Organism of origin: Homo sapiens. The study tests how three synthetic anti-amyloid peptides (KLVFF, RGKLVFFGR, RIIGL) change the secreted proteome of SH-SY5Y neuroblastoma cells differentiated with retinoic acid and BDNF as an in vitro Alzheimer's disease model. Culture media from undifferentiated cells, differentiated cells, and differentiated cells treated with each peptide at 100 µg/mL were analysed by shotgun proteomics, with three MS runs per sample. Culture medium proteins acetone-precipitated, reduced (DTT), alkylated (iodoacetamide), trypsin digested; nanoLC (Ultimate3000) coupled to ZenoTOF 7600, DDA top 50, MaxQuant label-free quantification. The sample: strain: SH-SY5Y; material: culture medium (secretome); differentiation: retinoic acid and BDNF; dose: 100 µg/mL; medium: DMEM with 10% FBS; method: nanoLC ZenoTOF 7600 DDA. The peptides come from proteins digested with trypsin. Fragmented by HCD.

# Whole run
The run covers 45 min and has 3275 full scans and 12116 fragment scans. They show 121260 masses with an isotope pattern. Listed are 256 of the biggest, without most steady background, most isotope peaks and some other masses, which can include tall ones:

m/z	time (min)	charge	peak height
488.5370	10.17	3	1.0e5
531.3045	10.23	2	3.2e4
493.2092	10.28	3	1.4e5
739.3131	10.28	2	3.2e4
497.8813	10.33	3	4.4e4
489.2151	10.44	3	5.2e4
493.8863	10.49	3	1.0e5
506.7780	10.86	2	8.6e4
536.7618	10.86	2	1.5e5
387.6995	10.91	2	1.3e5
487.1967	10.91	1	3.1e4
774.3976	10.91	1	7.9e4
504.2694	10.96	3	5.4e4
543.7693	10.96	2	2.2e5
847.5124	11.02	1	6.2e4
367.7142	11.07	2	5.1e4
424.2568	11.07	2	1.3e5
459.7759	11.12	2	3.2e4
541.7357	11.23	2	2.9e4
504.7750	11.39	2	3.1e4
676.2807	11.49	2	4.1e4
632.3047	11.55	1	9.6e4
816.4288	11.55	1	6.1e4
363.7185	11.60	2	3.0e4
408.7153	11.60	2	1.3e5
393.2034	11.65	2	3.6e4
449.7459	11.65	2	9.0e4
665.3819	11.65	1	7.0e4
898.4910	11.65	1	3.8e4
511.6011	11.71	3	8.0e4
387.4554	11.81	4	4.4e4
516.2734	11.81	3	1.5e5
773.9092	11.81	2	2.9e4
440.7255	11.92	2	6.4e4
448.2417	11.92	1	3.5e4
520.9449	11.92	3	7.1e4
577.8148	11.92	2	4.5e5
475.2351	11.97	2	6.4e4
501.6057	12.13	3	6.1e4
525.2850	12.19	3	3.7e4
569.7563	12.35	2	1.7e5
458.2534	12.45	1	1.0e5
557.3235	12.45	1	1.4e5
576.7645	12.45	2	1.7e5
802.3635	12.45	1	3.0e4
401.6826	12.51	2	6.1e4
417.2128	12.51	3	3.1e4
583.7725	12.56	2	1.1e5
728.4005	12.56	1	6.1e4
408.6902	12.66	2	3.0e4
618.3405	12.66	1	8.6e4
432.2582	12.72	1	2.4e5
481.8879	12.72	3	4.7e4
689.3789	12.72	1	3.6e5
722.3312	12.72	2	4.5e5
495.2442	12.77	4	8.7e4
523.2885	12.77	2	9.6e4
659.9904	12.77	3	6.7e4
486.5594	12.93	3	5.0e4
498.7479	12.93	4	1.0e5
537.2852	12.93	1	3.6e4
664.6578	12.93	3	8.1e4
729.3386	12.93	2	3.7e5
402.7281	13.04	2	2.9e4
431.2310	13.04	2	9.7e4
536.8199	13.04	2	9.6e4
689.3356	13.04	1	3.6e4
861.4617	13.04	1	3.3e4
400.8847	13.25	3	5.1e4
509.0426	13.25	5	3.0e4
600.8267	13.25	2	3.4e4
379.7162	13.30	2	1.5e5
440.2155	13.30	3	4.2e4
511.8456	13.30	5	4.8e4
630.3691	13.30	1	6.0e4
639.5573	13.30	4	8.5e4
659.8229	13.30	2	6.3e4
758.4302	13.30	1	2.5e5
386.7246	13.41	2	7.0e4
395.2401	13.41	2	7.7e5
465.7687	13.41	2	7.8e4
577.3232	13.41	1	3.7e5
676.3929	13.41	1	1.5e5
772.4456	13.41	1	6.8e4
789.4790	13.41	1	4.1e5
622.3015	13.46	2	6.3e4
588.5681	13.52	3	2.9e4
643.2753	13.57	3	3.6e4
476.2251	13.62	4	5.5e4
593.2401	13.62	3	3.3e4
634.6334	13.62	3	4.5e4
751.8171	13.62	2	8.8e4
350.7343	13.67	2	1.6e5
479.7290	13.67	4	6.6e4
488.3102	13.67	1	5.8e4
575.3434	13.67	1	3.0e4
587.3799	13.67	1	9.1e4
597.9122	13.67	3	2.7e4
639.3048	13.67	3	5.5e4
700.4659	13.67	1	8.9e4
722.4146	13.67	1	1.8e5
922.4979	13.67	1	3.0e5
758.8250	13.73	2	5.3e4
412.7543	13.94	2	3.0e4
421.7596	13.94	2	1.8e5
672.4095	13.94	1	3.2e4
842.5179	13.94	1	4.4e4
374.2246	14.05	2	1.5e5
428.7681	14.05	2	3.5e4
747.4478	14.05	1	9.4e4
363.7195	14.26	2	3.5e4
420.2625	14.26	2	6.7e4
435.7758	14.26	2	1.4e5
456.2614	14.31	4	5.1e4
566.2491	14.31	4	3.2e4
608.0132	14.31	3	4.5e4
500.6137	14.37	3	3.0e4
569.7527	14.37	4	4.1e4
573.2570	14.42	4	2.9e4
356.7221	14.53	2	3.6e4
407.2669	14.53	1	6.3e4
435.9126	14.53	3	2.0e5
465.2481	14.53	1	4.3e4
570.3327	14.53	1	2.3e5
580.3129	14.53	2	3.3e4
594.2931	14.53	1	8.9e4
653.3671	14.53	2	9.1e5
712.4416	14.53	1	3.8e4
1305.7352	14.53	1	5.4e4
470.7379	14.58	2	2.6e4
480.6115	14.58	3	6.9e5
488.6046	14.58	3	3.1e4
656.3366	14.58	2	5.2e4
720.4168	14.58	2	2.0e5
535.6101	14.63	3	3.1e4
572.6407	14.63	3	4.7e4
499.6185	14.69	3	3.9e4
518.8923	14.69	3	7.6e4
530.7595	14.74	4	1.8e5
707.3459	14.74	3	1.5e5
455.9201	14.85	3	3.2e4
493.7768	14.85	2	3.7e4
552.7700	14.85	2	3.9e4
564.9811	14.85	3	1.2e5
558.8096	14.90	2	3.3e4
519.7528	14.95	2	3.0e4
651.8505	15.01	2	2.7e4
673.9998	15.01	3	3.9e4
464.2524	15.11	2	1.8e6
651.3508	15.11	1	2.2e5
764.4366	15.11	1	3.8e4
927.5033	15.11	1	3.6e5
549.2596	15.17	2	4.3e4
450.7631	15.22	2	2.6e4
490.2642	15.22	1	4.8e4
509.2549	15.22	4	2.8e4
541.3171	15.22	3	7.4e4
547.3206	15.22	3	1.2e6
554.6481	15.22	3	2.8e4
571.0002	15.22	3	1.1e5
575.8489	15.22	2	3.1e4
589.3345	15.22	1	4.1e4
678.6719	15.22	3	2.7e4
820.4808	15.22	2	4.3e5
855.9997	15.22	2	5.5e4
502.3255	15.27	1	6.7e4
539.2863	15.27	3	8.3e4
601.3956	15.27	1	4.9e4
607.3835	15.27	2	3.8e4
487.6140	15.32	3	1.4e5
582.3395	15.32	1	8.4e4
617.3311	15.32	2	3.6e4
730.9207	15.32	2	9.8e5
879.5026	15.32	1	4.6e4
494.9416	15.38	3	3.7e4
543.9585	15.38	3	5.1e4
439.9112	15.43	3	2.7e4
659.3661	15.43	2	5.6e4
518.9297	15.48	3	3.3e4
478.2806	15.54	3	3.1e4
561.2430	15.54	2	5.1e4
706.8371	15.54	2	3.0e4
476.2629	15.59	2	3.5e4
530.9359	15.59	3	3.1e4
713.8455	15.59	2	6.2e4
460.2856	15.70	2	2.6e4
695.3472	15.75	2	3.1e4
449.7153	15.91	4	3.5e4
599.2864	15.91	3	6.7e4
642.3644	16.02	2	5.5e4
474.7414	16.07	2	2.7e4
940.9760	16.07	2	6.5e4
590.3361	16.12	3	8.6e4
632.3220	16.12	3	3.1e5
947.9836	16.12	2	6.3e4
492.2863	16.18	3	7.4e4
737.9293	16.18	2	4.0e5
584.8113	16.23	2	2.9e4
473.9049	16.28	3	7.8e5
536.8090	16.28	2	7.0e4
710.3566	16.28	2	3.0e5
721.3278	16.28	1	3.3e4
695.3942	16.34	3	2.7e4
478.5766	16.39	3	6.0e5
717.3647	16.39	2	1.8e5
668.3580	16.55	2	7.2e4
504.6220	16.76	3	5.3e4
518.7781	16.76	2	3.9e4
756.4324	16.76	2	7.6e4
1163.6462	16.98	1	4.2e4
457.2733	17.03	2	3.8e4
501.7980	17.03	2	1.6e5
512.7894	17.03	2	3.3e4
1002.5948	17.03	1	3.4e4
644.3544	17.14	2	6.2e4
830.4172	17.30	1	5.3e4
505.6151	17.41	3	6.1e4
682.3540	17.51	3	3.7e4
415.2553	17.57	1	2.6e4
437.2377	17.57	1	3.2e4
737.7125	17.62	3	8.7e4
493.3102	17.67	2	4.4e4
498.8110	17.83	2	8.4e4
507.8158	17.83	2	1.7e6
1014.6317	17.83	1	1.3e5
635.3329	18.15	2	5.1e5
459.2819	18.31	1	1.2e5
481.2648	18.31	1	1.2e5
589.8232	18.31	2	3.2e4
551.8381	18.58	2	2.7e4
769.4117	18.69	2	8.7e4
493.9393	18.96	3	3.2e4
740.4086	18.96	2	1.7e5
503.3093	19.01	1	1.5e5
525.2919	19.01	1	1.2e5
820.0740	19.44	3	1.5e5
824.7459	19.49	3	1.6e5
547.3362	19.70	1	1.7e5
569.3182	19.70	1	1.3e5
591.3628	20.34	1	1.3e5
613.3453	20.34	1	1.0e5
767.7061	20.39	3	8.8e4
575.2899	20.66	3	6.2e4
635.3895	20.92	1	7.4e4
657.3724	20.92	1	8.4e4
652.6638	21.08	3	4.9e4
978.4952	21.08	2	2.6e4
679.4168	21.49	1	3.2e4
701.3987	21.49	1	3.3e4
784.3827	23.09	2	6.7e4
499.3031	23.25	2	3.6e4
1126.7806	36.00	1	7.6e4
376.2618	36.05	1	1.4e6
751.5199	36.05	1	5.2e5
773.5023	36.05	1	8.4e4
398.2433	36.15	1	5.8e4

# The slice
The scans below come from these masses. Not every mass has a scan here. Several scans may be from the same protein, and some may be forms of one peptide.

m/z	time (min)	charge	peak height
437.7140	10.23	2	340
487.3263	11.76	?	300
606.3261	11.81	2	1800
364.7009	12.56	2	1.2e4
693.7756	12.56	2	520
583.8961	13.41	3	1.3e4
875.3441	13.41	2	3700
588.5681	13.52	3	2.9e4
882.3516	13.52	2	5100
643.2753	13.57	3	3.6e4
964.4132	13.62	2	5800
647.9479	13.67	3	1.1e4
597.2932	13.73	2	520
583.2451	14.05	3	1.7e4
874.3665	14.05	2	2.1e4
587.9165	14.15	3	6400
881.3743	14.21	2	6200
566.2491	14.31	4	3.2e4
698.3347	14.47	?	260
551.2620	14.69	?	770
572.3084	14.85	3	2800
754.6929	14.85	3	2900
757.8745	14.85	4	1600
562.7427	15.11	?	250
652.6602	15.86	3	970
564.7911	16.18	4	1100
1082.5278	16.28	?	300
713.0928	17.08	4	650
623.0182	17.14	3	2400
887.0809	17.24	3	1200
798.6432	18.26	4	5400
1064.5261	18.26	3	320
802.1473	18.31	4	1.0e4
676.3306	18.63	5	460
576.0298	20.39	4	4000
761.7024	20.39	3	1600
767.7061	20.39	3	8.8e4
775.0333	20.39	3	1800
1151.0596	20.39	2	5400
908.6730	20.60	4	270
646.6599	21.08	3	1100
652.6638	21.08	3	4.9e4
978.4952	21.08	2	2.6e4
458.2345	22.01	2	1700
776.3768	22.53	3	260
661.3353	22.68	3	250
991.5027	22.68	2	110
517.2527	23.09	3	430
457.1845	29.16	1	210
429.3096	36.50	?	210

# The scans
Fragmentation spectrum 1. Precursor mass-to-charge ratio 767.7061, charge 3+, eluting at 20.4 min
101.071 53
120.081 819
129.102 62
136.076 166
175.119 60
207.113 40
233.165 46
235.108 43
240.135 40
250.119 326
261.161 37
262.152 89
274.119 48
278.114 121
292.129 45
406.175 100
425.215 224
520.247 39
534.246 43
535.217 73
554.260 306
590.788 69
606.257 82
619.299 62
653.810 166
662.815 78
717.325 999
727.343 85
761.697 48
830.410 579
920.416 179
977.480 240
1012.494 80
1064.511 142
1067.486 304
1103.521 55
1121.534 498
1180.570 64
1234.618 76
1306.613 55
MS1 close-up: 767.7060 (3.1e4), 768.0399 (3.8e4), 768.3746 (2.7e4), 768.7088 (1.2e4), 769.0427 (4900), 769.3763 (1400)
Ions assigned: 175.119 = y1 +R, 262.152 = y2 +S, 425.215 = y3 +Y, 554.260 = y4 +E, 717.325 = y5 +Y, 830.410 = y6 +L, 977.480 = y7 +F, 1064.511 = y8 +S, 1121.534 = y9 +G, 1234.618 = y10 +L, 1012.494 = y17++, 278.114 = b2 +NY, 406.175 = b3 +Q, 535.217 = b4 +E, 606.257 = b5 +A, 920.416 = b8 +KDA, 1067.486 = b9 +F, 534.246 = b9++, 1180.570 = b10 +L, 590.788 = b10++, 619.299 = b11++ +G, 662.815 = b12++ +S, 1103.521 = y9-H2O, 1306.613 = b12-H2O, 653.810 = b12-H2O++, 727.343 = b13-H2O++, 250.119 = a2, 761.697 = precursor-H2O+++, 207.113 = int. SF-CO, 233.165 = int. FL-CO, 235.108 = int. SF, 261.161 = int. FL, 292.129 = int. YQ, 101.071 = imm. Q, 120.081 = imm. F, 136.076 = imm. Y
Candidate peptides:
- NYQEAKDAFLGSFLYEYSR (very strong)

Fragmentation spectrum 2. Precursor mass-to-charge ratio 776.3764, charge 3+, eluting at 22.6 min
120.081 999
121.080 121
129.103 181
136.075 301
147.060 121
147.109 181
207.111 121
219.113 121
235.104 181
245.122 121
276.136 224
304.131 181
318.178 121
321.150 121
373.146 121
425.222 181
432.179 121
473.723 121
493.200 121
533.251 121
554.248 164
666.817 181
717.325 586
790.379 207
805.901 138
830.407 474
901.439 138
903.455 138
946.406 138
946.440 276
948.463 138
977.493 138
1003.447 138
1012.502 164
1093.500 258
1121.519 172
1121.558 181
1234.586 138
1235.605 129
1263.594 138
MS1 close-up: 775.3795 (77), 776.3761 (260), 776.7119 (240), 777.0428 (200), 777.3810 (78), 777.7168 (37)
Compared with scan 1, the neutral mass is about 26.01 Da heavier. The peaks in common include scan 1's y3, y4, y5, y6, y9 and y17++. Moved by the same mass: that scan's b2 to 304.131, b8 to 946.440, b9 to 1093.500.
Ions assigned: 425.222 = y3 +YSR, 554.248 = y4 +E, 717.325 = y5 +Y, 830.407 = y6 +L, 1121.519 = y9 +GSF, 1234.586 = y10 +L, 948.463 = y16++, 1012.502 = y17++ +Q, 304.131 = b2 +(+26.02)-NY, 946.440 = b8, 473.723 = b8++, 1093.500 = b9 +F, 1263.594 = b11 +LG, 805.901 = b14++ +SFL, 245.122 = y2-NH3, 666.817 = b12-H2O++, 276.136 = a2, 1235.605 = a11, 219.113 = int. AF, 120.081 = imm. F, 136.075 = imm. Y
Candidate peptides:
- (+26.02)-NYQEAKDAFLGSFLYEYSR (moderate)

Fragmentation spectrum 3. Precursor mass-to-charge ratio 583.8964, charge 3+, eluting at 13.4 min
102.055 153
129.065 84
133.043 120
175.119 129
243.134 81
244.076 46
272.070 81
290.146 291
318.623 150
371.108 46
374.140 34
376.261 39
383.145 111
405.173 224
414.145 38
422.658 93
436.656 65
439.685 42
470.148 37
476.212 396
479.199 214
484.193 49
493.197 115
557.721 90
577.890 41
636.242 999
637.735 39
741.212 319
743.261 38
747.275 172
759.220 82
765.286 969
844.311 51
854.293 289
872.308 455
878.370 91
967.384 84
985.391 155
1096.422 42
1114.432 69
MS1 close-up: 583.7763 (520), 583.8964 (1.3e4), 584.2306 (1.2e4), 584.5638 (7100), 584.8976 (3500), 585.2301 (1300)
Ions assigned: 175.119 = y1 +R, 290.146 = y2 +D, 405.173 = y3 +D, 476.212 = y4 +A, 636.242 = y5 +C(+57.02), 318.623 = y5++, 765.286 = y6 +E, 383.145 = y6++, 878.370 = y7 +L, 439.685 = y7++, 759.220 = b6, 872.308 = b7 +L, 436.656 = b7++, 985.391 = b8 +L, 493.197 = b8++, 1114.432 = b9 +E, 557.721 = b9++, 637.735 = b10++ +C(+57.02), 747.275 = y6-H2O, 374.140 = y6-H2O++, 272.070 = b2-H2O, 741.212 = b6-H2O, 371.108 = b6-H2O++, 854.293 = b7-H2O, 967.384 = b8-H2O, 484.193 = b8-H2O++, 1096.422 = b9-H2O, 102.055 = a1, 844.311 = a7, 577.890 = precursor-H2O+++, 243.134 = int. LE, 470.148 = int. C(+57.02)HGD, 133.043 = imm. C(cam)
Candidate peptides:
- EC(+57.02)C(+57.02)HGDLLEC(+57.02)ADDR (very strong)

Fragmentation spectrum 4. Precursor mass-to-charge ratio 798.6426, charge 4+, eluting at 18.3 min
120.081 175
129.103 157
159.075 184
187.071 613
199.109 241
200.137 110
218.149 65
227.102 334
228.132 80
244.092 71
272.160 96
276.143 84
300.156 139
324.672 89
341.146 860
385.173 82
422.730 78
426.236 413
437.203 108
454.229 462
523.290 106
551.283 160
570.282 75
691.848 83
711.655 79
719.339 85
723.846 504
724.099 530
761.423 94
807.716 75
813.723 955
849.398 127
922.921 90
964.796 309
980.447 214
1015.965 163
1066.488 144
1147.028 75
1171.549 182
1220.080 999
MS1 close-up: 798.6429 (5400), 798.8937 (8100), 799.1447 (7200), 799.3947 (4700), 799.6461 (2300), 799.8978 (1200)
Ions assigned: 218.149 = y2 +AK, 570.282 = y9++, 691.848 = y11++ +KD, 849.398 = y14++ +AED, 922.921 = y15++ +F, 980.447 = y16++ +D, 1015.965 = y17++ +A, 1066.488 = y18++ +T, 1171.549 = y20++ +PL, 1220.080 = y21++ +P, 813.723 = y21+++, 964.796 = y25+++, 723.846 = y25++++, 187.071 = b2 +DA, 300.156 = b3 +I, 129.103 = y1-H2O, 159.075 = a2, 272.160 = a3, 199.109 = int. PE-CO, 227.102 = int. PE, 244.092 = int. EN, 341.146 = int. PEN, 454.229 = int. IPEN, 551.283 = int. PENLP, 120.081 = imm. F, 724.099 = y25++++ isotope
Candidate peptides:
- DAIPENLPPLTADFAEDKDVC(+57.02)KNYQEAK (strong)

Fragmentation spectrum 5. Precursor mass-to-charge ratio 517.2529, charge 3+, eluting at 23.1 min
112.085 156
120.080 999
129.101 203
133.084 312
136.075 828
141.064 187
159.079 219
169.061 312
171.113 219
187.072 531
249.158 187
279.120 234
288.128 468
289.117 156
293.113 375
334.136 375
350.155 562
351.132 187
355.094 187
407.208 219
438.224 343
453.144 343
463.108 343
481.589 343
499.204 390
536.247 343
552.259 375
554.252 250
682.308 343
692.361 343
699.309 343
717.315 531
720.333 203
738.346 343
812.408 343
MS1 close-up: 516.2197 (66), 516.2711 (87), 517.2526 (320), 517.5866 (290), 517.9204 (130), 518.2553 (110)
Ions assigned: none made
Candidate peptides: unknown

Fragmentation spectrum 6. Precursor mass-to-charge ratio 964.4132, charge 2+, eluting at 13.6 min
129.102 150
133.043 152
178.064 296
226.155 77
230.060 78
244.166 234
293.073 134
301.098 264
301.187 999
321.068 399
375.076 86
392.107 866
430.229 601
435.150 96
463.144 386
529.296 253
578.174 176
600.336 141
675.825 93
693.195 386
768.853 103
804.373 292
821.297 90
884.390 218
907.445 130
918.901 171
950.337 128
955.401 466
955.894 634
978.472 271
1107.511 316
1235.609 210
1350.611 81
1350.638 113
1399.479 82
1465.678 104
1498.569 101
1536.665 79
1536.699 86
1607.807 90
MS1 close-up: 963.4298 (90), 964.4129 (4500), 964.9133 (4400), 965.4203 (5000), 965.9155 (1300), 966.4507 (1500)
Ions assigned: 244.166 = y2 +PK, 301.187 = y3 +G, 430.229 = y4 +E, 529.296 = y5 +V, 600.336 = y6 +A, 907.445 = y8 +C(+57.02)F, 978.472 = y9 +A, 1107.511 = y10 +E, 1235.609 = y11 +K, 1350.638 = y12 +D, 675.825 = y12++, 1465.678 = y13 +D, 1536.699 = y14 +A, 768.853 = y14++, 804.373 = y15++ +A, 884.390 = y16++ +C(+57.02), 321.068 = b2 +C(+57.02)C(+57.02), 392.107 = b3 +A, 463.144 = b4 +A, 578.174 = b5 +D, 693.195 = b6 +D, 821.297 = b7 +K, 950.337 = b8 +E, 1498.569 = b13, 129.102 = y1-H2O, 226.155 = y2-H2O, 133.043 = a1, 293.073 = a2, 435.150 = a4, 955.401 = precursor-H2O++, 955.894 = precursor-NH3++
Candidate peptides:
- C(+57.02)C(+57.02)AADDKEAC(+57.02)FAVEGPK (very strong)

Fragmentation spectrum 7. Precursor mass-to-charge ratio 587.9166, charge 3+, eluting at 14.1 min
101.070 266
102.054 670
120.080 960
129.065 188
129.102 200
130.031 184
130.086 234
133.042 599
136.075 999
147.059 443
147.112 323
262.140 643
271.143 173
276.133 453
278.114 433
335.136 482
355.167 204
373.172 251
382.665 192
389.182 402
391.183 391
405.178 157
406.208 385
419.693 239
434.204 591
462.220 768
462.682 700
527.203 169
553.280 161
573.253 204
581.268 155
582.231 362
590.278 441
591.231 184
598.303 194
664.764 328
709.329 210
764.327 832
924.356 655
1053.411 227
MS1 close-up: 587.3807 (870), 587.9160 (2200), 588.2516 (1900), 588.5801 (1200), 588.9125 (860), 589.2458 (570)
Ions assigned: 147.112 = y1 +K, 262.140 = y2 +D, 391.183 = y3 +E, 462.220 = y4 +A, 590.278 = y5 +Q, 764.327 = y6 +C(+71.04), 382.665 = y6++, 924.356 = y7 +C(+57.02), 462.682 = y7++, 527.203 = y8++ +E, 591.231 = y9++ +Q, 664.764 = y10++ +F, 278.114 = b2 +YN, 335.136 = b3 +G, 434.204 = b4 +V, 581.268 = b5 +F, 709.329 = b6 +Q, 129.102 = y1-H2O, 130.086 = y1-NH3, 373.172 = y3-H2O, 573.253 = y5-NH3, 406.208 = a4, 553.280 = a5, 582.231 = precursor-NH3+++, 271.143 = int. NGV, 276.133 = int. FQ, 405.178 = int. FQE, 101.070 = imm. Q, 102.054 = imm. E, 120.080 = imm. F, 133.042 = imm. C(cam), 136.075 = imm. Y
Candidate peptides:
- YNGVFQEC(+57.02)C(+71.04)QAEDK (strong)

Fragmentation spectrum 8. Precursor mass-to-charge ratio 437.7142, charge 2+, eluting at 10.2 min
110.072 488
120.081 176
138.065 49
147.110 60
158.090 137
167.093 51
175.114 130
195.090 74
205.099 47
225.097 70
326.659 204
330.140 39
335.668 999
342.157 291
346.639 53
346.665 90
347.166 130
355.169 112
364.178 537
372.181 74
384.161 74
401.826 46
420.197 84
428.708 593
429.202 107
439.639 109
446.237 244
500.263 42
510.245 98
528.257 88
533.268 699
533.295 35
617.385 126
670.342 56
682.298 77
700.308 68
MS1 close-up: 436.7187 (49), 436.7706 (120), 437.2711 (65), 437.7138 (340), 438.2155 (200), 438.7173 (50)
Ions assigned: 347.166 = y3 +GDR, 446.237 = y4 +V, 533.268 = y5 +S, 335.668 = y6++ +H, 364.178 = y7++ +G, 205.099 = b2 +FG, 342.157 = b3 +H, 528.257 = b5 +SV, 700.308 = b7 +GD, 158.090 = y1-NH3, 330.140 = y3-NH3, 326.659 = y6-H2O++, 355.169 = y7-H2O++, 510.245 = b5-H2O, 682.298 = b7-H2O, 500.263 = a5, 428.708 = precursor-H2O++, 429.202 = precursor-NH3++, 167.093 = int. GH-CO, 195.090 = int. GH, 225.097 = int. HS, 110.072 = imm. H, 120.081 = imm. F
Candidate peptides:
- FGHSVGDR (very strong)

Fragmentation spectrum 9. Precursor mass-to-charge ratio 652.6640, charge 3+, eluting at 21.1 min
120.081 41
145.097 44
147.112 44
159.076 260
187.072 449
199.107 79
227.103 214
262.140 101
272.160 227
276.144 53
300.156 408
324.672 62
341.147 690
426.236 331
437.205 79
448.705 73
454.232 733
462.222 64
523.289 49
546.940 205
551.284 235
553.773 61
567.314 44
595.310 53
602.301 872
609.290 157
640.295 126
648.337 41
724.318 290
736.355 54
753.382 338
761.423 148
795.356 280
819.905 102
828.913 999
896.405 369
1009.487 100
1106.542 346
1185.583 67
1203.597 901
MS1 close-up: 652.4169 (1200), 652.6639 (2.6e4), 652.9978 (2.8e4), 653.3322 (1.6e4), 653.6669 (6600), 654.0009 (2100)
Against scan 4, this peptide measures about 1235.57 Da lighter. Shared peaks include scan 4's b2 and b3. Shifted by that mass, divided by the ion's charge: scan 4's y18++ to 448.705 (y8++ here), y20++ to 553.773 (y10++ here), y21++ to 602.301 (y11++ here).
Ions assigned: 147.112 = y1 +K, 262.140 = y2 +D, 462.222 = y4 +AE, 609.290 = y5 +F, 724.318 = y6 +D, 795.356 = y7 +A, 896.405 = y8 +T, 448.705 = y8++, 1009.487 = y9 +L, 1106.542 = y10 +P, 553.773 = y10++, 1203.597 = y11 +P, 602.301 = y11++, 828.913 = y15++, 187.072 = b2 +DA, 300.156 = b3 +I, 640.295 = b6 +PEN, 753.382 = b7 +L, 1185.583 = y11-H2O, 819.905 = y15-H2O++, 736.355 = b7-NH3, 159.076 = a2, 272.160 = a3, 199.107 = int. PE-CO, 227.103 = int. PE, 341.147 = int. PEN, 454.232 = int. IPEN, 551.284 = int. PENLP, 595.310 = int. PPLTAD, 648.337 = int. PENLPP, 120.081 = imm. F
Candidate peptides:
- DAIPENLPPLTADFAEDK (very strong)

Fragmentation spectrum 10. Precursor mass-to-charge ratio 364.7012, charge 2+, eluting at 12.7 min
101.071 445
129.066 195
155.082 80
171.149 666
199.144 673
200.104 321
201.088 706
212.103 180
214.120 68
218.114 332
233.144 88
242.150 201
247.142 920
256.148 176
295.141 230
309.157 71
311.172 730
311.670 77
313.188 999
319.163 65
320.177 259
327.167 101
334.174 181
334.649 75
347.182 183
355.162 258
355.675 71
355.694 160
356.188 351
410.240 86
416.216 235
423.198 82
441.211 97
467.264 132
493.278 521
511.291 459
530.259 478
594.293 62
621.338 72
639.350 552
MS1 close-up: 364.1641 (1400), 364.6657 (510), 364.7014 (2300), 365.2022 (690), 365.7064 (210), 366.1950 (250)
Ions assigned: 218.114 = y2 +QA, 319.163 = y3 +T, 416.216 = y4 +P, 530.259 = y5 +N, 199.144 = b2 +VV, 313.188 = b3 +N, 410.240 = b4 +P, 511.291 = b5 +T, 639.350 = b6 +Q, 200.104 = y2-H2O, 201.088 = y2-NH3, 493.278 = b5-H2O, 621.338 = b6-H2O, 171.149 = a2, 355.694 = precursor-H2O++, 356.188 = precursor-NH3++, 212.103 = int. NP, 214.120 = int. VN, 309.157 = int. PTQ-H2O, 311.172 = int. VNP, 327.167 = int. PTQ, 441.211 = int. NPTQ, 101.071 = imm. Q
Candidate peptides:
- VVNPTQA (very strong)

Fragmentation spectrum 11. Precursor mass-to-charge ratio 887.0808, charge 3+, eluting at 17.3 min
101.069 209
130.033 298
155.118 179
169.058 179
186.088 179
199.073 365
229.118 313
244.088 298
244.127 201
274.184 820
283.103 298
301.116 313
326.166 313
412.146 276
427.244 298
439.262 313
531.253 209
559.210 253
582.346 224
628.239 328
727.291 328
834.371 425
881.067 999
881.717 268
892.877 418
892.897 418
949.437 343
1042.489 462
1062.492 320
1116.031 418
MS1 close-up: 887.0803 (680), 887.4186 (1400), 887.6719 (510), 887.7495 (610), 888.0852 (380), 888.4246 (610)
Ions assigned: 892.897 = y16++, 949.437 = y17++ +L, 1042.489 = y19++ +SV, 1116.031 = y20++ +F, 244.088 = b2 +QD, 301.116 = b3 +G, 283.103 = b3-H2O, 412.146 = b4-NH3, 559.210 = b5-NH3, 101.069 = a1, 881.067 = precursor-H2O+++
Candidate peptides:
- QDGQFSVLFTKCDSSPDSAEDVRK (weak)

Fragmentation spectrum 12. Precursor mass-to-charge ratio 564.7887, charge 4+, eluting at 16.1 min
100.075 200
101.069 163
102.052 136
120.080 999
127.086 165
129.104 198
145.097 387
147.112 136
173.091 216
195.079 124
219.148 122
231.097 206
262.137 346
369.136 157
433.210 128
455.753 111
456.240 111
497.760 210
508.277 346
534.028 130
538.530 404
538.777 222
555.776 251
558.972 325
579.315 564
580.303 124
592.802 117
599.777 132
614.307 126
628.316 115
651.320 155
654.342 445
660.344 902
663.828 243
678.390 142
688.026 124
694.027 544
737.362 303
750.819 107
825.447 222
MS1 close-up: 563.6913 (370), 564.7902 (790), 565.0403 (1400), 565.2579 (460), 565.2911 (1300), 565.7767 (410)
Ions assigned: 147.112 = y1 +K, 262.137 = y2 +D, 508.277 = y4 +FV, 579.315 = y5 +A, 678.390 = y6 +V, 825.447 = y7 +F, 173.091 = b2 +AT, 145.097 = a2, 433.210 = int. AFVD, 120.080 = imm. F
Candidate peptides:
- ATEEQLK(+57.02)TVMENFVAFVDK (very weak)
- ATE(+57.02)EQLKTVMENFVAFVDK (very weak)
- ATEE(+57.02)QLKTVMENFVAFVDK (very weak)
- ATEEQLKTVME(+57.02)NFVAFVDK (very weak)

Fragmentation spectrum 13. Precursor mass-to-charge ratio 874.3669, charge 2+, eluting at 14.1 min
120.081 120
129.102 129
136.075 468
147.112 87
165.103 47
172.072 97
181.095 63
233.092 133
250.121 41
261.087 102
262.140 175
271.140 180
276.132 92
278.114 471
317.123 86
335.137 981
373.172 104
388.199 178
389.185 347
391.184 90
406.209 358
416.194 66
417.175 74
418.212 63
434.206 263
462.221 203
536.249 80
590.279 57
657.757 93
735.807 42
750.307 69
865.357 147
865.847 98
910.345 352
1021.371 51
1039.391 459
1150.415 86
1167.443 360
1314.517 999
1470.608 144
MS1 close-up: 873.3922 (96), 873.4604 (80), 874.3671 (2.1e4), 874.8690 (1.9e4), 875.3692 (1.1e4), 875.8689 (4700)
Against scan 7, the neutral mass is about 14.01 Da lighter. Recurring here: scan 7's b2, b3, b4, y1, y2, y3, y4 and y5. Moved by the same mass, divided by the ion's charge: scan 7's y6 to 750.307, y7 to 910.345, y10++ to 657.757.
Ions assigned: 147.112 = y1 +K, 262.140 = y2 +D, 391.184 = y3 +E, 462.221 = y4 +A, 590.279 = y5 +Q, 750.307 = y6 +C(+57.02), 910.345 = y7 +C(+57.02), 1039.391 = y8 +E, 1167.443 = y9 +Q, 1314.517 = y10 +F, 657.757 = y10++, 1470.608 = y12 +GV, 735.807 = y12++, 278.114 = b2 +YN, 335.137 = b3 +G, 434.206 = b4 +V, 129.102 = y1-H2O, 373.172 = y3-H2O, 1021.371 = y8-H2O, 1150.415 = y9-NH3, 261.087 = b2-NH3, 317.123 = b3-H2O, 416.194 = b4-H2O, 417.175 = b4-NH3, 250.121 = a2, 406.209 = a4, 865.357 = precursor-H2O++, 865.847 = precursor-NH3++, 172.072 = int. NG, 271.140 = int. NGV, 418.212 = int. NGVF, 120.081 = imm. F, 136.075 = imm. Y
Candidate peptides:
- YNGVFQEC(+57.02)C(+57.02)QAEDK (very strong)

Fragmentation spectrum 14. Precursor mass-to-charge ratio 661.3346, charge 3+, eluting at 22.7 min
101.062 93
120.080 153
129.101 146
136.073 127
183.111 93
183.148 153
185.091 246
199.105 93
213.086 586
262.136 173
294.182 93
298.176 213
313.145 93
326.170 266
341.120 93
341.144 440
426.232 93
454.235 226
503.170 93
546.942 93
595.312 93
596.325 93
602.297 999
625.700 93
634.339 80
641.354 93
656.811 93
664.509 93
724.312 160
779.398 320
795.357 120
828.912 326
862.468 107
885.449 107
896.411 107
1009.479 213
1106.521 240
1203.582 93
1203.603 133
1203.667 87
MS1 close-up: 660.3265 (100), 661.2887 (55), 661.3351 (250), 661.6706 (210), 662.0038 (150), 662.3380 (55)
Relative to scan 9, this peptide measures about 26.01 Da heavier. Recurring here: scan 9's y6, y7, y8, y9, y10, y11, y11++ and y15++. Moved by the same mass: scan 9's b2 to 213.086, b3 to 326.170, b7 to 779.398.
Ions assigned: 262.136 = y2 +DK, 724.312 = y6, 795.357 = y7 +A, 896.411 = y8 +T, 1009.479 = y9 +L, 1106.521 = y10 +P, 1203.582 = y11 +P, 602.297 = y11++, 828.912 = y15++, 885.449 = y16++ +I, 213.086 = b2 +(+26.02)-DA, 326.170 = b3 +I, 779.398 = b7, 129.101 = y1-H2O, 185.091 = a2, 298.176 = a3, 341.144 = int. PEN, 595.312 = int. PPLTAD, 120.080 = imm. F
Candidate peptides:
- (+26.02)-DAIPENLPPLTADFAEDK (strong)

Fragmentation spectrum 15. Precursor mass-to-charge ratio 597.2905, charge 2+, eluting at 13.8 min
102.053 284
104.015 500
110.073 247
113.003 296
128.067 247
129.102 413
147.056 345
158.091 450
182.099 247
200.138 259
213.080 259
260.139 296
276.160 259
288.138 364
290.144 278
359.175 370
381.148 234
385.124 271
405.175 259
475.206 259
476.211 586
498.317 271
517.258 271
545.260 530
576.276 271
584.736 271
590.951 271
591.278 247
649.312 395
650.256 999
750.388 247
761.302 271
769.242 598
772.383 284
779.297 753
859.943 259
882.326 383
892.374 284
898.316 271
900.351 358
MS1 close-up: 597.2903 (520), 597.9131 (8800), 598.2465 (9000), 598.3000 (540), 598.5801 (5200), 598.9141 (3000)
Ions assigned: 649.312 = y6, 288.138 = b2 +C(+71.04)L, 359.175 = b3 +A, 545.260 = b4 +W, 129.102 = y1-H2O, 200.138 = y2-H2O, 147.056 = a1, 260.139 = a2, 517.258 = a4
Candidate peptides:
- C(+71.04)LAWSSEQAK (very weak)

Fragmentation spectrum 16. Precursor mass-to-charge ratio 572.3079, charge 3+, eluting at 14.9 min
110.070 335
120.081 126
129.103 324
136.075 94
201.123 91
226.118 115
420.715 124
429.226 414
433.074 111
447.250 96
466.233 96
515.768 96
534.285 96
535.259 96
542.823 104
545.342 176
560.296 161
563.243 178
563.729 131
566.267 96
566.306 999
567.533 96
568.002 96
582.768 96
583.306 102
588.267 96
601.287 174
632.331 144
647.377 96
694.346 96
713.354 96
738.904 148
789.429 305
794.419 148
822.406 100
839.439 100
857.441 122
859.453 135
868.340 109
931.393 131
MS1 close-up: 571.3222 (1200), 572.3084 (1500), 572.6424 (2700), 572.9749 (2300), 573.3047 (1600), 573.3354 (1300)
Ions assigned: none made
Candidate peptides: unidentified

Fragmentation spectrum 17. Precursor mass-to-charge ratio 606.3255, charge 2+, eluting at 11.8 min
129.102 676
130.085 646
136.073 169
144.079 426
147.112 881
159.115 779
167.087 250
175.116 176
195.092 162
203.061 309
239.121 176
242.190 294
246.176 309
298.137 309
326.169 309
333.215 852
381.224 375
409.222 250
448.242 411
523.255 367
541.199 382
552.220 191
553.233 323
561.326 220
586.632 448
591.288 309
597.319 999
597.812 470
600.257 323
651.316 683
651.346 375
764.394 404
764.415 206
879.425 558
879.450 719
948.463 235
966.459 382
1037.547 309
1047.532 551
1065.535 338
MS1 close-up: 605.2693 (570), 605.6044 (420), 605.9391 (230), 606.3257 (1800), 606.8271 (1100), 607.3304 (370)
Ions assigned: 147.112 = y1 +K, 246.176 = y2 +V, 333.215 = y3 +S, 448.242 = y4 +D, 561.326 = y5 +I, 409.222 = b3 +H(+57.02)TL, 523.255 = b4 +N, 651.316 = b5 +Q, 326.169 = b5++, 764.415 = b6 +I, 879.425 = b7 +D, 966.459 = b8 +S, 1065.535 = b9 +V, 129.102 = y1-H2O, 130.085 = y1-NH3, 948.463 = b8-H2O, 1047.532 = b9-H2O, 381.224 = a3, 1037.547 = a9, 597.319 = precursor-H2O++, 597.812 = precursor-NH3++
Candidate peptides:
- H(+57.02)TLNQIDSVK (weak)
- (+57.02)-HTLNQIDSVK (very weak)

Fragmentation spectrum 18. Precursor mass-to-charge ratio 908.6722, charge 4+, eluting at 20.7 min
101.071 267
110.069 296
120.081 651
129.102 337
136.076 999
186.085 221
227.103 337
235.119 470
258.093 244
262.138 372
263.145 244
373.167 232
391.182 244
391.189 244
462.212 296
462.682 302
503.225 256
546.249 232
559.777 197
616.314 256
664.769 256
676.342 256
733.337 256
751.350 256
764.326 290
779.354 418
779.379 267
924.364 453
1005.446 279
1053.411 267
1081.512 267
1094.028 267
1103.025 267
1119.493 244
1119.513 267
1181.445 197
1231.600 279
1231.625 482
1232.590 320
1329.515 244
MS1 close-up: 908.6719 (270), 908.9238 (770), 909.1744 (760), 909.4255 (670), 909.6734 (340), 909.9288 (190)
Relative to scan 7, this peptide measures about 1869.93 Da heavier. The peaks in common include scan 7's y2, y3, y4, y6, y7, y7++ and y10++.
Ions assigned: 262.138 = y2 +DK, 391.182 = y3 +E, 462.212 = y4 +A, 764.326 = y6 +C(+71.04)Q, 924.364 = y7 +C(+57.02), 462.682 = y7++, 1053.411 = y8 +E, 1181.445 = y9 +Q, 664.769 = y10++ +F, 1119.493 = y18++, 235.119 = b2 +HP, 779.354 = b6, 1005.446 = b8 +PE, 503.225 = b8++, 559.777 = b9++ +L, 1231.625 = b10 +L, 616.314 = b10++, 779.379 = b12++ +YY, 1103.025 = b18++, 129.102 = y1-H2O, 373.167 = y3-H2O, 1094.028 = b18-H2O++, 227.103 = int. PE, 101.071 = imm. Q, 110.069 = imm. H, 120.081 = imm. F, 136.076 = imm. Y
Candidate peptides:
- HPYFYAPELLYYANKYNGVFQEC(+57.02)C(+71.04)QAEDK (moderate)

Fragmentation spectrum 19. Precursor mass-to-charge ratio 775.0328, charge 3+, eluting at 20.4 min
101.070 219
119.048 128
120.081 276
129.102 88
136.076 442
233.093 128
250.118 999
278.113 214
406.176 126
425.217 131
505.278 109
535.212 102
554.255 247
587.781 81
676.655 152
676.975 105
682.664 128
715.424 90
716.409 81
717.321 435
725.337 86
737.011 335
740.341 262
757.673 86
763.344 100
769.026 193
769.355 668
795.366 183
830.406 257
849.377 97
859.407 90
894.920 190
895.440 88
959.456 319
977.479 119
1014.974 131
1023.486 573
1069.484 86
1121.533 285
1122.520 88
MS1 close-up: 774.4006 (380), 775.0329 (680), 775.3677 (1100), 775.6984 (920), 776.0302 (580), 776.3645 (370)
Against scan 1, this peptide measures about 21.98 Da heavier. Recurring here: scan 1's b3, b4, y3, y4, y5, y6, y7 and y9. Shifted by that mass, divided by the ion's charge: scan 1's y17++ to 1023.486.
Ions assigned: 425.217 = y3 +YSR, 554.255 = y4 +E, 717.321 = y5 +Y, 830.406 = y6 +L, 977.479 = y7 +F, 1121.533 = y9 +GS, 795.366 = y13++, 859.407 = y14++ +K, 894.920 = y15++ +A, 959.456 = y16++ +E, 1023.486 = y17++ +Q, 737.011 = y18+++ +Y, 278.113 = b2 +NY, 406.176 = b3 +Q, 535.212 = b4 +E, 1014.974 = y17-NH3++, 250.118 = a2, 769.026 = precursor-H2O+++, 769.355 = precursor-NH3+++, 101.070 = imm. Q, 120.081 = imm. F, 136.076 = imm. Y
Candidate peptides:
- NYQEAKDAFLGSFLYEYSR with a sodium ion in place of a proton (+21.982 Da); the site is not settled (strong)

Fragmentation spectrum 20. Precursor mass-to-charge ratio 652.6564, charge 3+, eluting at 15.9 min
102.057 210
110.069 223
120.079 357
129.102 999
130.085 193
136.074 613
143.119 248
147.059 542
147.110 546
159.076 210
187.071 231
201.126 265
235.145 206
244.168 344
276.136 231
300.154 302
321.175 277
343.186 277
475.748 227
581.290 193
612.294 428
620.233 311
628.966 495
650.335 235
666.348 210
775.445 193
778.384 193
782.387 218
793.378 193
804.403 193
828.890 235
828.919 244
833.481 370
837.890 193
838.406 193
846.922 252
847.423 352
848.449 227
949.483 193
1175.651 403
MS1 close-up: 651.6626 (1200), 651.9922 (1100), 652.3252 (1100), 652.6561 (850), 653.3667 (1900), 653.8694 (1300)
Ions assigned: 321.175 = y3 +SSK, 650.335 = y6 +DTI, 778.384 = y7 +Q, 793.378 = y13++, 828.890 = y14++ +A, 628.966 = y16+++ +DL, 187.071 = b2 +AD, 300.154 = b3 +L, 775.445 = b7, 949.483 = b8 +C(+71.04), 129.102 = y1-H2O, 130.085 = y1-NH3, 159.076 = a2, 136.074 = imm. Y
Candidate peptides:
- ADLAKYIC(+71.04)DNQDTISSK (moderate)

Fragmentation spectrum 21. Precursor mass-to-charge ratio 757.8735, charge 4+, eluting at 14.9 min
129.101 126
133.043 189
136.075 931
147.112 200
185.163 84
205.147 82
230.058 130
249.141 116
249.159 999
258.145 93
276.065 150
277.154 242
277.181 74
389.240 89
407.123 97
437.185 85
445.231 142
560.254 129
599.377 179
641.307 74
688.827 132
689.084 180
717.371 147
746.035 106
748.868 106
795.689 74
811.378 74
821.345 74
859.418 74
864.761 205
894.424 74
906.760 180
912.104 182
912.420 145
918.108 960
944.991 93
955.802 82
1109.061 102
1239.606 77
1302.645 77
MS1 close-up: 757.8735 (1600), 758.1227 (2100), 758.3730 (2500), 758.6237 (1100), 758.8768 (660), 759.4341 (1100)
Ions assigned: none made
Candidate peptides: no reliable match

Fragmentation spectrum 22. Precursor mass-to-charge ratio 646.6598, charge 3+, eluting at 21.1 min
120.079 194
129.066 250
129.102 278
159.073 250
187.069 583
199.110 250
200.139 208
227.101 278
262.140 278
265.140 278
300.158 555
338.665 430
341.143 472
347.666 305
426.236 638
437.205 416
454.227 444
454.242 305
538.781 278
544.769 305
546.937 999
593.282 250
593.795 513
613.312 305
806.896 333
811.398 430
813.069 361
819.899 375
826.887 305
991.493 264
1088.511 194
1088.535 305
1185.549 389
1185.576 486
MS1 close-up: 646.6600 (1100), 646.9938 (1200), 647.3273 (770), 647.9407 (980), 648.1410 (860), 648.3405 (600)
Ions assigned: 262.140 = y2 +DK, 991.493 = y9, 1088.535 = y10 +P, 544.769 = y10++, 1185.576 = y11 +P, 593.282 = y11++, 819.899 = y15++, 546.937 = y15+++, 187.069 = b2 +DA, 300.158 = b3 +I, 129.102 = y1-H2O, 811.398 = y15-NH3++, 159.073 = a2, 454.227 = int. IPEN, 120.079 = imm. F
Candidate peptides:
- DAIPENLPPLT(-18.01)ADFAEDK (very weak)
- DAIPENLPPLTADFAE(-18.01)DK (very weak)
- DAIPENLPPLTAD(-18.01)FAEDK (very weak)

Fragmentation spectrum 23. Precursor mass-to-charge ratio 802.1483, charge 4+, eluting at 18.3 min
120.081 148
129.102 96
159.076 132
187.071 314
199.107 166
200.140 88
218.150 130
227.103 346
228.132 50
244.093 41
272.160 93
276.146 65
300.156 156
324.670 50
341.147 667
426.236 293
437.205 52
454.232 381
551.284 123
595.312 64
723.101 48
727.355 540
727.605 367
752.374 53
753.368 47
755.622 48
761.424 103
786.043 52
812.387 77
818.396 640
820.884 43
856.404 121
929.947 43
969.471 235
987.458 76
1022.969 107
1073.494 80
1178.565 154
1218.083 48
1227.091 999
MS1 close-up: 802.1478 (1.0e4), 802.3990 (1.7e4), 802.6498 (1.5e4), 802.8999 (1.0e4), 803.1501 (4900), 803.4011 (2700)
Ions assigned: 218.150 = y2 +AK, 820.884 = y13++, 856.404 = y14++ +A, 987.458 = y16++ +DF, 1022.969 = y17++ +A, 1073.494 = y18++ +T, 1178.565 = y20++ +PL, 786.043 = y20+++, 1227.091 = y21++ +P, 818.396 = y21+++, 727.355 = y25++++, 755.622 = y26++++ +I, 187.071 = b2 +DA, 300.156 = b3 +I, 129.102 = y1-H2O, 200.140 = y2-H2O, 1218.083 = y21-H2O++, 159.076 = a2, 272.160 = a3, 199.107 = int. PE-CO, 227.103 = int. PE, 244.093 = int. EN, 341.147 = int. PEN, 454.232 = int. IPEN, 551.284 = int. PENLP, 595.312 = int. PPLTAD, 120.081 = imm. F, 727.605 = y25++++ isotope
Candidate peptides:
- DAIPENLPPLTADFAEDKDVC(+71.04)KNYQEAK (very weak)

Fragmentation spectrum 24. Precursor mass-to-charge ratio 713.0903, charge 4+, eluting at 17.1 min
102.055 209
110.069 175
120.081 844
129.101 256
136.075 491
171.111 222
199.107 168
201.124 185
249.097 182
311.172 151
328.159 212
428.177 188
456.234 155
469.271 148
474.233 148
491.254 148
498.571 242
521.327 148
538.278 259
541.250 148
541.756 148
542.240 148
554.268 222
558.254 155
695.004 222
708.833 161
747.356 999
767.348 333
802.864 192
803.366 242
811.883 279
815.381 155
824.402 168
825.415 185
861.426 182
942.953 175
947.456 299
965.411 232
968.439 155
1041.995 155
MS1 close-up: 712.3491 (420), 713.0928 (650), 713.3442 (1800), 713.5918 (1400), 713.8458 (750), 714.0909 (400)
Ions assigned: 521.327 = y4, 824.402 = y6 +C(+71.04)E, 747.356 = y12++, 498.571 = y12+++, 811.883 = y13++ +E, 861.426 = y14++ +V, 942.953 = y15++ +Y, 1041.995 = y17++ +PT, 695.004 = y17+++, 767.348 = b6, 802.864 = y13-H2O++, 803.366 = y13-NH3++, 249.097 = b2-NH3, 708.833 = precursor-NH3++++, 199.107 = int. PT, 428.177 = int. PTND, 102.055 = imm. E, 110.069 = imm. H, 120.081 = imm. F, 136.075 = imm. Y
Candidate peptides:
- HQPQEFPTYVEPTNDEIC(+71.04)EAFRK (very weak)

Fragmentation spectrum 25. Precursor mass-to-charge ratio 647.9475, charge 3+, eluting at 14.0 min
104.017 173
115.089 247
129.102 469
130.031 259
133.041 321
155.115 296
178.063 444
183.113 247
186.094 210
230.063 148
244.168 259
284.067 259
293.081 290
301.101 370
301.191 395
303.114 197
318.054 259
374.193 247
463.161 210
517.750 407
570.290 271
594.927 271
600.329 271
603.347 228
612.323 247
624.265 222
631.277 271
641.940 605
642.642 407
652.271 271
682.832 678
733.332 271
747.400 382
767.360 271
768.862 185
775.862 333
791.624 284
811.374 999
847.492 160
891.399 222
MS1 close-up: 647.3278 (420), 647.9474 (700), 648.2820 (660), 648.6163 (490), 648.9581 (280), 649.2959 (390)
Ions assigned: none made
Candidate peptides: no peptide assigned

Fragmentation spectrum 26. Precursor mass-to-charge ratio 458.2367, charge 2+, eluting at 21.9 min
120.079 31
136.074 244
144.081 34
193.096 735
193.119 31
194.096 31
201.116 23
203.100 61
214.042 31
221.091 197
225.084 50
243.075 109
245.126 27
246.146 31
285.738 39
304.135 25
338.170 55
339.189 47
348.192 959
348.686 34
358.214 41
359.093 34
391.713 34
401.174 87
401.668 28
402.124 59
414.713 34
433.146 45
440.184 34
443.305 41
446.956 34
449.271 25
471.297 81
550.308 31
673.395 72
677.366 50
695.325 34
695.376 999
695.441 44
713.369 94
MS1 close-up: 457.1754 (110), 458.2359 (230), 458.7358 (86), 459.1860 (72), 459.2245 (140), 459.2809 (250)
Ions assigned: none made
Candidate peptides: no peptide assigned

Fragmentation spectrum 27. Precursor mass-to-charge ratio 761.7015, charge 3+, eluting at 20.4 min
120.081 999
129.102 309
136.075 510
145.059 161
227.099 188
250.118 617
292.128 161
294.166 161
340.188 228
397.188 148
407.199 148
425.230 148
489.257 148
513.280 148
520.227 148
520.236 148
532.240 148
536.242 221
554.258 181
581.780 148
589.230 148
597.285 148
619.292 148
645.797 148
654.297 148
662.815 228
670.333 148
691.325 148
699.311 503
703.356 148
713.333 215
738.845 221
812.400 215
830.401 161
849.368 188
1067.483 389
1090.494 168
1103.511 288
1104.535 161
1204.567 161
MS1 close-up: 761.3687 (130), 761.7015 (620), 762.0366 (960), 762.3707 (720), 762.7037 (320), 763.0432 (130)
Relative to scan 1, the neutral mass is about 18.01 Da lighter. Recurring here: scan 1's b9, b11++ and b12++. Moved by the same mass: scan 1's y3 to 407.199, y4 to 536.242, y5 to 699.311, y6 to 812.400, y9 to 1103.511.
Ions assigned: 407.199 = y3 +YS(-18.01)R, 536.242 = y4 +E, 699.311 = y5 +Y, 812.400 = y6 +L, 1103.511 = y9 +GSF, 849.368 = b7, 1067.483 = b9 +AF, 619.292 = b11++ +LG, 662.815 = b12++ +S, 830.401 = y14-H2O++, 589.230 = b5-NH3, 581.780 = b10-H2O++, 654.297 = b12-NH3++, 250.118 = a2, 145.059 = int. GS, 292.128 = int. YQ, 120.081 = imm. F, 136.075 = imm. Y
Candidate peptides:
- NYQEAKDAFLGSFLYEYS(-18.01)R (moderate)
- NYQEAKDAFLGSFLYE(-18.01)YSR (very weak)

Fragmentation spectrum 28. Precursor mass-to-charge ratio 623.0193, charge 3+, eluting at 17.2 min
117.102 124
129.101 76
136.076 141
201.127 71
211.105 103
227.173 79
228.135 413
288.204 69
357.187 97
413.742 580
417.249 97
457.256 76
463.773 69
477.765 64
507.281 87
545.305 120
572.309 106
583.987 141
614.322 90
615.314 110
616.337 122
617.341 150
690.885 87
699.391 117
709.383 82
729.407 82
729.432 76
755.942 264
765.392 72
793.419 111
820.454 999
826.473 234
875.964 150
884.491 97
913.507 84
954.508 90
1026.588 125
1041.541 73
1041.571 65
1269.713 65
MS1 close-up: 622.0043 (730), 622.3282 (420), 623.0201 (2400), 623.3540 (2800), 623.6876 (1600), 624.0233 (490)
Ions assigned: 288.204 = y2 +LR, 417.249 = y3 +E, 545.305 = y4 +Q, 616.337 = y5 +A, 729.432 = y6 +L, 826.473 = y7 +P, 413.742 = y7++, 913.507 = y8 +S, 457.256 = y8++, 1026.588 = y9 +L, 1269.713 = y11 +DK, 699.391 = y12++ +Q, 755.942 = y13++ +L, 820.454 = y14++ +E, 884.491 = y15++ +Q, 228.135 = b2 +VQ, 954.508 = b8, 477.765 = b8++, 1041.571 = b9 +S, 690.885 = y12-NH3++, 875.964 = y15-NH3++, 211.105 = b2-NH3, 617.341 = precursor-NH3+++
Candidate peptides:
- VQELQDKLSPLAQELR (very strong)

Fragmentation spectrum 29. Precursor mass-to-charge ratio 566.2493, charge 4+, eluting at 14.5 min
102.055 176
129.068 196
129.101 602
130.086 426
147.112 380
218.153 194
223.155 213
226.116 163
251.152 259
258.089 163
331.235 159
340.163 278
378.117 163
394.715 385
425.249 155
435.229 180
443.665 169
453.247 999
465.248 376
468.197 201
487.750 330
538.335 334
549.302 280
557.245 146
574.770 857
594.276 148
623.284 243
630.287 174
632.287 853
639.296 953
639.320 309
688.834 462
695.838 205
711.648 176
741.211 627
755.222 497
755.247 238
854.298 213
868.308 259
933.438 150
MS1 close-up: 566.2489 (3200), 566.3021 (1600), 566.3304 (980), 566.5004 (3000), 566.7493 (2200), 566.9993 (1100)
Against scan 3, this peptide measures about 512.30 Da heavier. Shifted by that mass, divided by the ion's charge: that scan's y5++ to 574.770 (y10++ here), y6++ to 639.296 (y11++ here), y7++ to 695.838 (y12++ here).
Ions assigned: 147.112 = y1 +K, 218.153 = y2 +A, 331.235 = y3 +L, 394.715 = y7++, 487.750 = y9++ +AD, 574.770 = y10++ +C(+71.04), 639.296 = y11++ +E, 695.838 = y12++ +L, 711.648 = y18+++, 129.101 = y1-H2O, 130.086 = y1-NH3, 630.287 = y11-H2O++, 741.211 = b6-H2O, 854.298 = b7-H2O, 102.055 = a1
Candidate peptides:
- EC(+57.02)C(+57.02)HGDLLEC(+71.04)ADDRADLAK (moderate)

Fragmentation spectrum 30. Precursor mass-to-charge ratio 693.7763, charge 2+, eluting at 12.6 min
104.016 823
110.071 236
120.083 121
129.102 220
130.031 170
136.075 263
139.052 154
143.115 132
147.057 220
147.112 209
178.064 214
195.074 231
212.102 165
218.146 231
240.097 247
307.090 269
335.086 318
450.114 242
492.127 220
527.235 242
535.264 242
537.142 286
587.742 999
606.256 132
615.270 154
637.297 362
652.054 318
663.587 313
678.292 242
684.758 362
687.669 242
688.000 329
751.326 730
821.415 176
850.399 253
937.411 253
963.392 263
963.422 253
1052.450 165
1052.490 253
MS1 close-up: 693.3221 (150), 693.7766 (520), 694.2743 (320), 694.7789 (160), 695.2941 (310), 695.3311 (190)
Ions assigned: 147.112 = y1 +K, 535.264 = y4 +DC(+57.02)I, 751.326 = y6 +SE, 850.399 = y7 +V, 937.411 = y8 +S, 1052.450 = y9 +D, 335.086 = b2 +C(+71.04)C(+57.02), 450.114 = b3 +D, 537.142 = b4 +S, 129.102 = y1-H2O, 147.057 = a1, 307.090 = a2, 684.758 = precursor-H2O++
Candidate peptides:
- C(+71.04)C(+57.02)DSVSEDC(+57.02)IK (strong)

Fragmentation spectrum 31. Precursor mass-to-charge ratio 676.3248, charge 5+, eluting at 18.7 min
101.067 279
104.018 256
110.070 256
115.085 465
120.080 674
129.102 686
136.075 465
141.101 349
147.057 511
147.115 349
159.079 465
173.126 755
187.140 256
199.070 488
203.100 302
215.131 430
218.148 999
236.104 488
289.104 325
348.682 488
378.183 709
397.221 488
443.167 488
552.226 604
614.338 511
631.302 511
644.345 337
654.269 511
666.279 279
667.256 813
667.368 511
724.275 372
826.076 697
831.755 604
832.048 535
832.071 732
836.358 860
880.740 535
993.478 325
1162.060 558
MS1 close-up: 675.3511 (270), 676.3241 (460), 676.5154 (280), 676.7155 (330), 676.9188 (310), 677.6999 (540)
Ions assigned: 147.115 = y1 +K, 218.148 = y2 +A, 378.183 = y3 +C(+57.02), 552.226 = y4 +C(+71.04), 667.256 = y5 +D, 443.167 = y7++ +M(+15.99)A, 831.755 = b22+++, 129.102 = y1-H2O, 101.067 = y2-NH3++, 724.275 = y12-NH3++, 173.126 = a2, 110.070 = imm. H, 120.080 = imm. F, 136.075 = imm. Y
Candidate peptides:
- SLHTLFGDKLC(+57.02)TVATLRETYGEM(+15.99)ADC(+71.04)C(+57.02)AK (weak)

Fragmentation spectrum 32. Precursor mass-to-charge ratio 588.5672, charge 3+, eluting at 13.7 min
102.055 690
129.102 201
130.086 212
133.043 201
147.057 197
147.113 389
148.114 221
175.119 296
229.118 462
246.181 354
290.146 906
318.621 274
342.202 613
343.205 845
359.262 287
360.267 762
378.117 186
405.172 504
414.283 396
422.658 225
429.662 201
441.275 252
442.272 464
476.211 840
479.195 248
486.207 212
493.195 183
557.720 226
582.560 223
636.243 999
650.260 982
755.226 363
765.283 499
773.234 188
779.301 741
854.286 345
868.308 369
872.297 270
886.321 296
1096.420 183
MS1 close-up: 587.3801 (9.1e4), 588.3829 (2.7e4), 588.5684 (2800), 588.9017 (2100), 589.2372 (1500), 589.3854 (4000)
Against scan 3, this peptide measures about 14.01 Da heavier. Recurring here: that scan's b7, b8++, b9++, y1, y2, y3 and y4. Shifted by that mass: scan 3's y5 to 650.260, y6 to 779.301.
Ions assigned: 175.119 = y1 +R, 290.146 = y2 +D, 405.172 = y3 +D, 476.211 = y4 +A, 650.260 = y5 +C(+71.04), 779.301 = y6 +E, 872.297 = b7, 493.195 = b8++ +L, 557.720 = b9++ +E, 854.286 = b7-H2O, 1096.420 = b9-H2O, 102.055 = a1, 582.560 = precursor-H2O+++, 342.202 = int. DLL, 133.043 = imm. C(cam)
Candidate peptides:
- EC(+57.02)C(+57.02)HGDLLEC(+71.04)ADDR (strong)

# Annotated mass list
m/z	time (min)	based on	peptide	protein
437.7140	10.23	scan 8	FGHSVGDR	-
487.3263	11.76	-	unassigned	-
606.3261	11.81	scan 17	H(+57.02)TLNQIDSVK (uncertain)	-
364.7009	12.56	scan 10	VVNPTQA	-
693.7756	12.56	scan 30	C(+71.04)C(+57.02)DSVSEDC(+57.02)IK	-
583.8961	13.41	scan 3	EC(+57.02)C(+57.02)HGDLLEC(+57.02)ADDR	-
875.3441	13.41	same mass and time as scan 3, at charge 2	EC(+57.02)C(+57.02)HGDLLEC(+57.02)ADDR	-
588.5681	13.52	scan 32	EC(+57.02)C(+57.02)HGDLLEC(+71.04)ADDR	-
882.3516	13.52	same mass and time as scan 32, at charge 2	EC(+57.02)C(+57.02)HGDLLEC(+71.04)ADDR	-
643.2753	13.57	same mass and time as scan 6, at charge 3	C(+57.02)C(+57.02)AADDKEAC(+57.02)FAVEGPK	-
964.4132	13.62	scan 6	C(+57.02)C(+57.02)AADDKEAC(+57.02)FAVEGPK	-
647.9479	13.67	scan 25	unassigned	-
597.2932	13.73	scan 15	C(+71.04)LAWSSEQAK (only a guess)	-
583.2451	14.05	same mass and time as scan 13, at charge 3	YNGVFQEC(+57.02)C(+57.02)QAEDK	-
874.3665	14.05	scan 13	YNGVFQEC(+57.02)C(+57.02)QAEDK	-
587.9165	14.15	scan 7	YNGVFQEC(+57.02)C(+71.04)QAEDK	-
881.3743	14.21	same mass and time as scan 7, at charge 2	YNGVFQEC(+57.02)C(+71.04)QAEDK	-
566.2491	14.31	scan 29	EC(+57.02)C(+57.02)HGDLLEC(+71.04)ADDRADLAK (uncertain)	-
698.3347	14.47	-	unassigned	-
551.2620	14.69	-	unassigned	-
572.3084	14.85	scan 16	unassigned	-
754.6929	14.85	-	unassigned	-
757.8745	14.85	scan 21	unassigned	-
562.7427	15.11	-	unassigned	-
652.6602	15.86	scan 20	ADLAKYIC(+71.04)DNQDTISSK (uncertain)	-
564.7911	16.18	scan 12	ATEEQLK(+57.02)TVMENFVAFVDK (only a guess)	-
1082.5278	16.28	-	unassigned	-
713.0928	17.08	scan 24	HQPQEFPTYVEPTNDEIC(+71.04)EAFRK (only a guess)	-
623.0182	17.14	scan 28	VQELQDKLSPLAQELR	-
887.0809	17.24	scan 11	QDGQFSVLFTKCDSSPDSAEDVRK (uncertain)	-
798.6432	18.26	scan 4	DAIPENLPPLTADFAEDKDVC(+57.02)KNYQEAK	-
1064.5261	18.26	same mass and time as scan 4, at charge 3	DAIPENLPPLTADFAEDKDVC(+57.02)KNYQEAK	-
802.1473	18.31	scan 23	DAIPENLPPLTADFAEDKDVC(+71.04)KNYQEAK (only a guess)	-
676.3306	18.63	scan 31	SLHTLFGDKLC(+57.02)TVATLRETYGEM(+15.99)ADC(+71.04)C(+57.02)AK (only a guess)	ALB, if the peptide is right
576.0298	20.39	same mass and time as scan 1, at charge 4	NYQEAKDAFLGSFLYEYSR	-
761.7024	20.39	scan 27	NYQEAKDAFLGSFLYEYS(-18.01)R (site uncertain)	-
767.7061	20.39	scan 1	NYQEAKDAFLGSFLYEYSR	-
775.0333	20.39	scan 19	NYQEAKDAFLGSFLYEYSR with a sodium ion in place of a proton (+21.982 Da); the site is not settled	-
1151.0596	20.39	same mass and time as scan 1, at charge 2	NYQEAKDAFLGSFLYEYSR	-
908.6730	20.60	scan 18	HPYFYAPELLYYANKYNGVFQEC(+57.02)C(+71.04)QAEDK (uncertain)	-
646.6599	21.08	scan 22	DAIPENLPPLT(-18.01)ADFAEDK (only a guess)	-
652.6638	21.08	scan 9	DAIPENLPPLTADFAEDK	-
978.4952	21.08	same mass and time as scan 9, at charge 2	DAIPENLPPLTADFAEDK	-
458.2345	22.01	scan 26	unassigned	-
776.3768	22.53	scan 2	(+26.02)-NYQEAKDAFLGSFLYEYSR (uncertain)	-
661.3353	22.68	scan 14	(+26.02)-DAIPENLPPLTADFAEDK	-
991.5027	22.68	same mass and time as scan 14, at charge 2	(+26.02)-DAIPENLPPLTADFAEDK	-
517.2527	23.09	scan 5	unassigned	-
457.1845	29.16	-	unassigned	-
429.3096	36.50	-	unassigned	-